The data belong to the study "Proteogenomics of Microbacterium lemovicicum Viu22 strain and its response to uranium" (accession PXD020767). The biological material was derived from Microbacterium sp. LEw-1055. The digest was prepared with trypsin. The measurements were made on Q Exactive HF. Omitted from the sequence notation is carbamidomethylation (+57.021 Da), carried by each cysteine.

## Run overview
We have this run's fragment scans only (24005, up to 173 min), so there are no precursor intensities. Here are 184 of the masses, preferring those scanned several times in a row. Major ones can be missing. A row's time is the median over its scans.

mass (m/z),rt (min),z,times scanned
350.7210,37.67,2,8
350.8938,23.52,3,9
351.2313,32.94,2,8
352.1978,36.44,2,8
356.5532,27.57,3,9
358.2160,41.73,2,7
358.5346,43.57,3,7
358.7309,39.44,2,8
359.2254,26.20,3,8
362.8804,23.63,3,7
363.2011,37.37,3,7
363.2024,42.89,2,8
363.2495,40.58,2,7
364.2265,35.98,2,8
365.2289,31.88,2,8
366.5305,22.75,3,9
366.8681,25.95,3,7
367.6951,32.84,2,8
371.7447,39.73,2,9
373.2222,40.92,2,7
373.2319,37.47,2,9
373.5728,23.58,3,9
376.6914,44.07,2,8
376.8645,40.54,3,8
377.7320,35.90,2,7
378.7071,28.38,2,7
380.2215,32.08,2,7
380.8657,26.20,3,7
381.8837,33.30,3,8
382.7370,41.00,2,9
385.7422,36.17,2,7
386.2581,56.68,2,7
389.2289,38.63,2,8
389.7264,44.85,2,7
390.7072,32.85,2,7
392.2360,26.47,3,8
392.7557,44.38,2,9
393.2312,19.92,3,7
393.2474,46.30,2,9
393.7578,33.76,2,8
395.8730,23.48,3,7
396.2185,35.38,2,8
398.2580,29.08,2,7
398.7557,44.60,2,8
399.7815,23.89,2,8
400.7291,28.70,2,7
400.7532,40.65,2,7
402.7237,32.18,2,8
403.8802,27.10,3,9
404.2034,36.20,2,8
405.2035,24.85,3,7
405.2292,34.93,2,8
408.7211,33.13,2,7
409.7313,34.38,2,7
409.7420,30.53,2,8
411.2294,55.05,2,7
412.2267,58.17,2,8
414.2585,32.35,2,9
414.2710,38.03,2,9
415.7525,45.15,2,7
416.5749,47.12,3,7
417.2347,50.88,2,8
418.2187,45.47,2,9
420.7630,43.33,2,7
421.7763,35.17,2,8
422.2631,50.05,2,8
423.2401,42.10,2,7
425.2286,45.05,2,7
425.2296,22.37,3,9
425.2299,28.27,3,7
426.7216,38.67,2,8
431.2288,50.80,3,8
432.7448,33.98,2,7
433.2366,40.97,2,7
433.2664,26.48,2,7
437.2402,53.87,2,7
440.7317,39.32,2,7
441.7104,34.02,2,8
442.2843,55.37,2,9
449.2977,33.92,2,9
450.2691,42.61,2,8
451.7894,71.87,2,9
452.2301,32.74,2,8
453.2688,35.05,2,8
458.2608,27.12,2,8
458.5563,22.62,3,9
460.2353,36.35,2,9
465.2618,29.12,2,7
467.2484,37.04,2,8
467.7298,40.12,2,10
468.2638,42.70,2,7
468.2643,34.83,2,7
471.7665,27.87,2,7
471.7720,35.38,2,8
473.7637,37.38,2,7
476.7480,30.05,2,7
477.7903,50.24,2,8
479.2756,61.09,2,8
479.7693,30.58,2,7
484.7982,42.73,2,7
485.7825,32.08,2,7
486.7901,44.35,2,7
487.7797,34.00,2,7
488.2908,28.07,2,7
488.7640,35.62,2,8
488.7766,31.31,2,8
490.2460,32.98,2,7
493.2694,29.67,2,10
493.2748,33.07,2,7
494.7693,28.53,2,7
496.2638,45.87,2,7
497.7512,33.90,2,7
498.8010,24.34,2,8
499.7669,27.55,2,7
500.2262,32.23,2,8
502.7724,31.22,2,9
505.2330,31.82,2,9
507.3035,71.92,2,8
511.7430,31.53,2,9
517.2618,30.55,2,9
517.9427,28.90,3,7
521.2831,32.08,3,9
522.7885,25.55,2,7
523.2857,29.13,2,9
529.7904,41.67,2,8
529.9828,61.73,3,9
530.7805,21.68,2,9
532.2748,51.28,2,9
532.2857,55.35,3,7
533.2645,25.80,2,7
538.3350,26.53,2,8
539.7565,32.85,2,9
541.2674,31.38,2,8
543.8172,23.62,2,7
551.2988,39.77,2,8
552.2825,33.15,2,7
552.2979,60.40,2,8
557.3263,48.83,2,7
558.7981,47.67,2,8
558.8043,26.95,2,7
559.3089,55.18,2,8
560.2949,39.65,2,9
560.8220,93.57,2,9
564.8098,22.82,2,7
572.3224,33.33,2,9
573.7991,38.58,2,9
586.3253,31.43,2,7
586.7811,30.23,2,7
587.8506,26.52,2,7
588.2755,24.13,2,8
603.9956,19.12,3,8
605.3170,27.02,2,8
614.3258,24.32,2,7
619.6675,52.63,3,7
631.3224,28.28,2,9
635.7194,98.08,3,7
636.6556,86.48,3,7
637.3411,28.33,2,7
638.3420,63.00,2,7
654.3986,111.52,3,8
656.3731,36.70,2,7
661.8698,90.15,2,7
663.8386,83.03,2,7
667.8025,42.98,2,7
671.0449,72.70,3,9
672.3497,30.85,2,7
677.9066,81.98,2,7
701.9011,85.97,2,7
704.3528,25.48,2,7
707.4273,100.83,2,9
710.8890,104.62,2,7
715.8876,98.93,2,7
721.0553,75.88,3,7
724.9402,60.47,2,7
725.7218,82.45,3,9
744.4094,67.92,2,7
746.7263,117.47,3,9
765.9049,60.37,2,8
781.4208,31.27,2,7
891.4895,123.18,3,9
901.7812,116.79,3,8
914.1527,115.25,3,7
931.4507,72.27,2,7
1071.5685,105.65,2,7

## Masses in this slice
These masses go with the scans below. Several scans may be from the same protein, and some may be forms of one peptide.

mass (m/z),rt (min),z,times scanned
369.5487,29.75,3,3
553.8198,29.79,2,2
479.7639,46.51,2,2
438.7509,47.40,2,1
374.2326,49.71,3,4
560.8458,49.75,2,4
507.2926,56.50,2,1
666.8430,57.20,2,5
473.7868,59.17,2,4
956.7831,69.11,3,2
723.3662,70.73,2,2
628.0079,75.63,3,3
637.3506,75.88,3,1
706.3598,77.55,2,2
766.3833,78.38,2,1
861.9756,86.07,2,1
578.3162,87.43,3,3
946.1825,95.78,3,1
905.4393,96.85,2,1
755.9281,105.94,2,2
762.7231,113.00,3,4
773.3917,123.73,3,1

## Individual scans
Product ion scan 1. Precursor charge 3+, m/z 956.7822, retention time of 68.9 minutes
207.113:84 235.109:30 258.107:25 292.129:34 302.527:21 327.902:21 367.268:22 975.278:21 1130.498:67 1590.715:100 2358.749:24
Proposed peptide: AYGAEVVETATSVPPEHPGSYYSVSDR
Est. probability: 60%
Not ruled out: none of these - 40%
Explained peaks: {"a2": 207.113, "b2": 235.109, "internal GAE": 258.107, "b3": 292.129, "y10": 1130.498, "y14": 1590.715}

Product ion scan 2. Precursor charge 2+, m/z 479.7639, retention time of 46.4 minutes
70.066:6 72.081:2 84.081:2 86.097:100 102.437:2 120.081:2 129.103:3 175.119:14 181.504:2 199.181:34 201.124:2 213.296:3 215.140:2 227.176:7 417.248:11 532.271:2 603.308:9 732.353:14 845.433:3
Proposed peptide: LLEADLER
Est. probability: 90%
Not ruled out: n/a
Explained peaks: {"imm L/I": 86.097, "y1": 175.119, "a2": 199.181, "b2": 227.176, "y3": 417.248, "y4": 532.271, "y5": 603.308, "y6": 732.353, "y7": 845.433}

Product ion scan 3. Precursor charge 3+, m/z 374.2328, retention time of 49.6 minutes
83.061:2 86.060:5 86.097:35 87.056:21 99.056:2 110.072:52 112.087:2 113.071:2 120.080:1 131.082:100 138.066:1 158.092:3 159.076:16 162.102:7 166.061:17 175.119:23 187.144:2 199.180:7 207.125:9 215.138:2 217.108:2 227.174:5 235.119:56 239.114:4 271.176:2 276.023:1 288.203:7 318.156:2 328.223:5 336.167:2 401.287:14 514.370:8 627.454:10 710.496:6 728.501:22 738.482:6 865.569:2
Proposed peptide: SAPHTLILLR
Est. probability: 99%
Not ruled out: n/a
Explained peaks: {"imm L/I": 86.097, "imm H": 110.072, "imm R-NH3": 112.087, "a2": 131.082, "y1-NH3": 158.092, "b2": 159.076, "y1": 175.119, "internal TL-CO": 187.144, "internal LI-CO": 199.180, "internal PH-CO": 207.125, "internal TL": 215.138, "internal LI": 227.174, "internal PH": 235.119, "internal HT": 239.114, "y2-NH3": 271.176, "y2": 288.203, "internal PHT-H2O": 318.156, "internal TLI": 328.223, "internal PHT": 336.167, "y3": 401.287, "y4": 514.370, "y5": 627.454, "y6-H2O": 710.496, "y6": 728.501, "y7": 865.569}

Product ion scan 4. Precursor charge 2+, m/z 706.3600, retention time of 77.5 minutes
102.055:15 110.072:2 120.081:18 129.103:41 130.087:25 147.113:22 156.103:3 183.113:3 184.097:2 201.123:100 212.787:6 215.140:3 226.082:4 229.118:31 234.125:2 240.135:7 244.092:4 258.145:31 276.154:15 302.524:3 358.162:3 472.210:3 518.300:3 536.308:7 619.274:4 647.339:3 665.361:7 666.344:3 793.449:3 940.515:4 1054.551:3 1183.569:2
Proposed peptide: DLENFKEFIEK
Est. probability: 99%
Not ruled out: n/a
Explained peaks: {"imm E": 102.055, "imm F": 120.081, "y1-H2O": 129.103, "y1-NH3": 130.087, "y1": 147.113, "a2": 201.123, "internal EN-H2O": 226.082, "b2": 229.118, "internal EN": 244.092, "y2-H2O": 258.145, "y2": 276.154, "b3": 358.162, "b4": 472.210, "y4-H2O": 518.300, "y4": 536.308, "b5": 619.274, "y5-H2O": 647.339, "y5": 665.361, "y6": 793.449, "y7": 940.515, "y8": 1054.551}

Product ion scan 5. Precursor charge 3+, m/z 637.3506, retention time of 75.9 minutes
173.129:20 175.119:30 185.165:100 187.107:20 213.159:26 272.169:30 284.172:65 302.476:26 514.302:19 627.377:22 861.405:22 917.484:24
Proposed peptide: RFGGLTAVDVEHLEIPR as its M+1 isotope
Est. probability: 90%
Not ruled out: n/a
Explained peaks: {"y1": 175.119, "y2": 272.169, "y4": 514.302, "y5": 627.377, "b9": 917.484}

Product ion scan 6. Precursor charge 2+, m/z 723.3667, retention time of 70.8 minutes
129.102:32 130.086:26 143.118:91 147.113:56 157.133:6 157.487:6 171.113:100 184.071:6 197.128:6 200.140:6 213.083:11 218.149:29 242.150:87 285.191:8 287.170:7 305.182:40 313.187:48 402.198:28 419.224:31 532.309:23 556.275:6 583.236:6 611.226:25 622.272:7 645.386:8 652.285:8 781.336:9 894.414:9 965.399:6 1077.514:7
Proposed peptide: none found

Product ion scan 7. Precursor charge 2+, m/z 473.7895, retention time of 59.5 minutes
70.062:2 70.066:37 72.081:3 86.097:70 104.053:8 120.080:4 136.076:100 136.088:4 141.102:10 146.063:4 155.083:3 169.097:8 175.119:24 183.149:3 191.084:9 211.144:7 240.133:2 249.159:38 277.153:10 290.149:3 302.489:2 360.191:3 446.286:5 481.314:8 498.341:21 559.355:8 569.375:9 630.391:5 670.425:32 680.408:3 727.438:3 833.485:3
Proposed peptide: LYTAPLLR
Est. probability: 99%
Not ruled out: n/a
Explained peaks: {"imm P": 70.066, "imm L/I": 86.097, "imm Y": 136.076, "internal AP-CO": 141.102, "internal AP": 169.097, "y1": 175.119, "internal PL-CO": 183.149, "internal PL": 211.144, "a2": 249.159, "b2": 277.153, "b3-H2O": 360.191, "y4-NH3": 481.314, "y4": 498.341, "y5": 569.375, "y6": 670.425, "y7": 833.485}

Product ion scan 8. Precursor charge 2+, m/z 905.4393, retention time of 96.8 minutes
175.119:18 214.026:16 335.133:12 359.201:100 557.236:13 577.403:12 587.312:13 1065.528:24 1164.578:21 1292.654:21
Proposed peptide: EGPSFGAVFTTELDPSR
Est. probability: 90%
Not ruled out: n/a
Explained peaks: {"y1": 175.119, "y3": 359.201, "b6-H2O": 557.236, "y5": 587.312, "y9": 1065.528, "y10": 1164.578, "y12": 1292.654}

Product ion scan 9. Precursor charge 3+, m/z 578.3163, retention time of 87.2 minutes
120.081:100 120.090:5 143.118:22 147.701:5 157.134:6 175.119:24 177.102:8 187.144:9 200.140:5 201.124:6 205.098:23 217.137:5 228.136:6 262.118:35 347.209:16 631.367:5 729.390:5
Proposed peptide: FGGIVSLALEDAASARR
Est. probability: 90%
Not ruled out: n/a
Explained peaks: {"imm F": 120.081, "y1": 175.119, "a2": 177.102, "internal SL": 201.124, "b2": 205.098, "internal GGI": 228.136, "b3": 262.118, "y6": 631.367}

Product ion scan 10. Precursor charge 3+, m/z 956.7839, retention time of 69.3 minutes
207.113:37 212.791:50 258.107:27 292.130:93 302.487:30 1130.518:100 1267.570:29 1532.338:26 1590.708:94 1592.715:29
Proposed peptide: AYGAEVVETATSVPPEHPGSYYSVSDR
Est. probability: 60%
Not ruled out: none of these - 40%
Explained peaks: {"a2": 207.113, "internal GAE": 258.107, "b3": 292.130, "y10": 1130.518, "y11": 1267.570, "y14": 1590.708}

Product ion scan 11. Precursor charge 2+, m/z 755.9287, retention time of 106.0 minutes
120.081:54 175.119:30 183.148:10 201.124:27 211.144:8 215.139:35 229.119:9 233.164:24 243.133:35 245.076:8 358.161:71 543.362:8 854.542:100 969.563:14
Proposed peptide: LEDLADPLTLALAR
Est. probability: 90%
Not ruled out: n/a
Explained peaks: {"y1": 175.119, "internal PL-CO": 183.148, "internal DL-CO": 201.124, "internal PL": 211.144, "a2": 215.139, "internal DL": 229.119, "b2": 243.133, "internal ED": 245.076, "b3": 358.161, "y5": 543.362, "y8": 854.542, "y9": 969.563}

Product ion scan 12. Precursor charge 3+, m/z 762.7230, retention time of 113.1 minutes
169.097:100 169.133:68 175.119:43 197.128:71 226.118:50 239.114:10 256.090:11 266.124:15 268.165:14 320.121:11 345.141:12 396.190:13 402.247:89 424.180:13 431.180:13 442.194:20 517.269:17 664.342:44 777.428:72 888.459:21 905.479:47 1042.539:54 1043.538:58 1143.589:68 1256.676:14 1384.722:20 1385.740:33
Proposed peptide: VPAGTDVDFGALTHQLFDNLR
Est. probability: 99%
Not ruled out: n/a
Explained peaks: {"internal PA": 169.097, "a2": 169.133, "y1": 175.119, "b2": 197.128, "internal PAG": 226.118, "internal TH": 239.114, "internal HQ": 266.124, "b3": 268.165, "internal AGTD": 345.141, "y3": 402.247, "internal TDVD": 431.180, "internal PAGTD": 442.194, "y4": 517.269, "y5": 664.342, "y6": 777.428, "y7-NH3": 888.459, "y7": 905.479, "y8": 1042.539, "y8 13C": 1043.538, "b12": 1143.589, "y10": 1256.676, "y12": 1384.722}

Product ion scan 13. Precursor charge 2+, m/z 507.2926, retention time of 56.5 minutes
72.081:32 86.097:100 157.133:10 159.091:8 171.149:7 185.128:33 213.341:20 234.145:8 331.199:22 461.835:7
Proposed peptide: IAVVWNPSK
Est. probability: 90%
Not ruled out: n/a
Explained peaks: {"imm V": 72.081, "imm L/I": 86.097, "a2": 157.133, "imm W": 159.091, "b2": 185.128, "y2": 234.145, "y3": 331.199}

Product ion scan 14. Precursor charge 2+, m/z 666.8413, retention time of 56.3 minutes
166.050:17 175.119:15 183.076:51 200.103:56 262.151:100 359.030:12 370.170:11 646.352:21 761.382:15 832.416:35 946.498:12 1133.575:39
Proposed peptide: AQSTLADVVADSR
Est. probability: 99%
Not ruled out: n/a
Explained peaks: {"y1": 175.119, "b2-NH3": 183.076, "b2": 200.103, "y2": 262.151, "b4-H2O": 370.170, "y6": 646.352, "y7": 761.382, "y8": 832.416, "y11": 1133.575}

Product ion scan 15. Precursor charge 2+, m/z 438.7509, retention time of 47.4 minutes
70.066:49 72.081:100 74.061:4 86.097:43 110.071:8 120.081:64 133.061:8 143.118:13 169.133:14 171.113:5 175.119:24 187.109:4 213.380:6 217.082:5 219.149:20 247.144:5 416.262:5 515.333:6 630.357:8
Proposed peptide: VFDVVAAR
Est. probability: 99%
Not ruled out: n/a
Explained peaks: {"imm V": 72.081, "imm F": 120.081, "internal VA-CO": 143.118, "internal VA": 171.113, "y1": 175.119, "a2": 219.149, "b2": 247.144, "y4": 416.262, "y5": 515.333, "y6": 630.357}

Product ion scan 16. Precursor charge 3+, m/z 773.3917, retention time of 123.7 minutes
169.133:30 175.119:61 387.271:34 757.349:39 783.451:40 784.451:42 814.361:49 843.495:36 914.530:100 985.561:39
Proposed peptide: RDEDVAAGAETFAAAVDELVLR
Est. probability: 90%
Not ruled out: n/a
Explained peaks: {"y1": 175.119, "y3": 387.271, "b7": 757.349, "b8": 814.361, "y7": 843.495, "y8": 914.530, "y9": 985.561}

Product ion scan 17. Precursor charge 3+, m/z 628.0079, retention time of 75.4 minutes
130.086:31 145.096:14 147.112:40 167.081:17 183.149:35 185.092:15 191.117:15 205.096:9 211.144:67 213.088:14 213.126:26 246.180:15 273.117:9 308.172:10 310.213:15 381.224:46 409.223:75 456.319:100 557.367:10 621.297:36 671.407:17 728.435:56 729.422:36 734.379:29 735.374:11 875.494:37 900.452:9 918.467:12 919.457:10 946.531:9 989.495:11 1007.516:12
Proposed peptide: TGIHPDITTAFGNTPLVK
Est. probability: 99%
Not ruled out: n/a
Explained peaks: {"y1-NH3": 130.086, "y1": 147.112, "internal PL-CO": 183.149, "internal PD-CO": 185.092, "internal FG": 205.096, "internal PL": 211.144, "internal PD": 213.088, "y2": 246.180, "internal GNT": 273.117, "internal GIH": 308.172, "internal PLV": 310.213, "a4": 381.224, "b4": 409.223, "y4": 456.319, "y5": 557.367, "b6": 621.297, "y6": 671.407, "y7": 728.435, "b7": 734.379, "y8": 875.494, "b9-H2O": 918.467, "y9": 946.531, "b10-H2O": 989.495, "b10": 1007.516}

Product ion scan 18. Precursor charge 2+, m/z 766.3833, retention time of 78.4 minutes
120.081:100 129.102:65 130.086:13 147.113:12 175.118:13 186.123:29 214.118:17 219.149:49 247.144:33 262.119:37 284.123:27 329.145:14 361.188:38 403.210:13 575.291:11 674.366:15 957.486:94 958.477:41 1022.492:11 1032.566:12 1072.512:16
Proposed peptide: VFNVDPADVTAPMR
Est. probability: 99%
Not ruled out: n/a
Explained peaks: {"imm F": 120.081, "y1": 175.118, "internal NV-CO": 186.123, "internal NV": 214.118, "a2": 219.149, "b2": 247.144, "internal FN": 262.119, "internal DPA": 284.123, "internal NVD": 329.145, "b3": 361.188, "y3": 403.210, "b5": 575.291, "y6": 674.366, "b9": 957.486, "y10": 1072.512}

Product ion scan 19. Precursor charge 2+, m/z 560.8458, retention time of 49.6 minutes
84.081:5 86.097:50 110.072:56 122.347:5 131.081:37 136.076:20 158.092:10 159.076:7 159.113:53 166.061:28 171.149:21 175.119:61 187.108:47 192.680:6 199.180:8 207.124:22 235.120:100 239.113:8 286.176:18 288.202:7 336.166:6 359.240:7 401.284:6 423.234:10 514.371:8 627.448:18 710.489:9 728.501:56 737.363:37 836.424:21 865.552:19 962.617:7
The same neutral mass as scan 3, in a different charge state and at about the same time. Recurring here: scan 3's b2, y1, y2, y3, y4, y5, y6 and y7.
Proposed peptide: SAPHTLILLR
Est. probability: 99%
Not ruled out: n/a
Explained peaks: {"imm L/I": 86.097, "imm H": 110.072, "a2": 131.081, "y1-NH3": 158.092, "b2": 159.076, "y1": 175.119, "internal PH-CO": 207.124, "internal PH": 235.120, "internal HT": 239.113, "y2": 288.202, "internal PHT": 336.166, "y3": 401.284, "y4": 514.371, "y5": 627.448, "y6-H2O": 710.489, "y6": 728.501, "y7": 865.552, "y8": 962.617}

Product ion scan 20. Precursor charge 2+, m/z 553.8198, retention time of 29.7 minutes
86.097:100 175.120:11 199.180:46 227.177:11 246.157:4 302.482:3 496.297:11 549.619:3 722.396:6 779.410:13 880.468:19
Proposed peptide: IITGPEIHAR
Est. probability: 99%
Not ruled out: n/a
Explained peaks: {"imm L/I": 86.097, "y1": 175.120, "a2": 199.180, "b2": 227.177, "y2": 246.157, "y4": 496.297, "y6": 722.396, "y8": 880.468}

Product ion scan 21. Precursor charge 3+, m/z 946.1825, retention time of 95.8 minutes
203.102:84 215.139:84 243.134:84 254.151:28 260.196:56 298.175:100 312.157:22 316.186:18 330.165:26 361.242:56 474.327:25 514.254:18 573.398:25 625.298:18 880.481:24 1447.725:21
Proposed peptide: TTIESLDGPVELEVRPGVQAGDVLTIK
Est. probability: 60%
Not ruled out: none of these - 40%
Explained peaks: {"b2": 203.102, "internal TI": 215.139, "internal IE": 243.134, "internal GPV": 254.151, "y2": 260.196, "b3-H2O": 298.175, "internal IES-H2O": 312.157, "b3": 316.186, "internal IES": 330.165, "y3": 361.242, "y4": 474.327, "b5-H2O": 514.254, "y5": 573.398}

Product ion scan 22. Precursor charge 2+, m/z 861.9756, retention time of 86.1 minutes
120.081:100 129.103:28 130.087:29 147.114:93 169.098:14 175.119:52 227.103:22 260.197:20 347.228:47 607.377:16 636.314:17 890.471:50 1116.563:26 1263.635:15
Proposed peptide: IAASDRYIPEFLSLK
Est. probability: 90%
Not ruled out: n/a
Explained peaks: {"imm F": 120.081, "y1-H2O": 129.103, "y1-NH3": 130.087, "y1": 147.114, "internal PE": 227.103, "y2": 260.197, "y3": 347.228, "y5": 607.377, "b8": 890.471, "b10": 1116.563, "b11": 1263.635}

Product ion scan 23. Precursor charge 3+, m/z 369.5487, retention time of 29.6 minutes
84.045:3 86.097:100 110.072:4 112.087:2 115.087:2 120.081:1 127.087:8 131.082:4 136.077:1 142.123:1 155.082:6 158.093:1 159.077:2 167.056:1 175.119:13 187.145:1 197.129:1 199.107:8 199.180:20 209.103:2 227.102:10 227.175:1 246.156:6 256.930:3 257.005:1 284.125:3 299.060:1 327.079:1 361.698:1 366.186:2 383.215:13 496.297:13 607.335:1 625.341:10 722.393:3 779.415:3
The same neutral mass as scan 20, in a different charge state and at about the same time. The peaks in common include scan 20's b2, y1, y2, y4 and y6.
Proposed peptide: IITGPEIHAR
Est. probability: 99%
Not ruled out: n/a
Explained peaks: {"imm E-H2O": 84.045, "imm L/I": 86.097, "imm H": 110.072, "imm R-NH3": 112.087, "internal GP-CO": 127.087, "internal TG-CO": 131.082, "internal GP": 155.082, "y1-NH3": 158.093, "internal TG": 159.077, "y1": 175.119, "internal PE-CO": 199.107, "a2": 199.180, "internal HA": 209.103, "internal PE": 227.102, "b2": 227.175, "y2": 246.156, "internal GPE": 284.125, "y6^2": 361.698, "y3-NH3": 366.186, "y3": 383.215, "y4": 496.297, "y5-H2O": 607.335, "y5": 625.341, "y6": 722.393, "y7": 779.415}

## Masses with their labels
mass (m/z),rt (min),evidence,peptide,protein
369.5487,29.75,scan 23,IITGPEIHAR,-
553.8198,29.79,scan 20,IITGPEIHAR,-
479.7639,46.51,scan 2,LLEADLER,-
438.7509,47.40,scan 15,VFDVVAAR,-
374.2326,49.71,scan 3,SAPHTLILLR,-
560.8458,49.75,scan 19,SAPHTLILLR,-
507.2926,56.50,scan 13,IAVVWNPSK,-
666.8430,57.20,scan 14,AQSTLADVVADSR,-
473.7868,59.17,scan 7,LYTAPLLR,-
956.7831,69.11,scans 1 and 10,AYGAEVVETATSVPPEHPGSYYSVSDR (uncertain),-
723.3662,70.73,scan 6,unassigned,-
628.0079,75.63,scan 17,TGIHPDITTAFGNTPLVK,-
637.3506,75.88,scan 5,RFGGLTAVDVEHLEIPR as its M+1 isotope,-
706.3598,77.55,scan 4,DLENFKEFIEK,-
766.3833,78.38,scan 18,VFNVDPADVTAPMR,-
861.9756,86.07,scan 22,IAASDRYIPEFLSLK,serC
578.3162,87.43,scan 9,FGGIVSLALEDAASARR,-
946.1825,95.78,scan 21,TTIESLDGPVELEVRPGVQAGDVLTIK (uncertain),-
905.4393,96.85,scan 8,EGPSFGAVFTTELDPSR,-
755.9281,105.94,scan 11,LEDLADPLTLALAR,AAA family ATPase (A0A4Y4B258)
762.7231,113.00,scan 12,VPAGTDVDFGALTHQLFDNLR,-
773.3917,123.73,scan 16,RDEDVAAGAETFAAAVDELVLR,-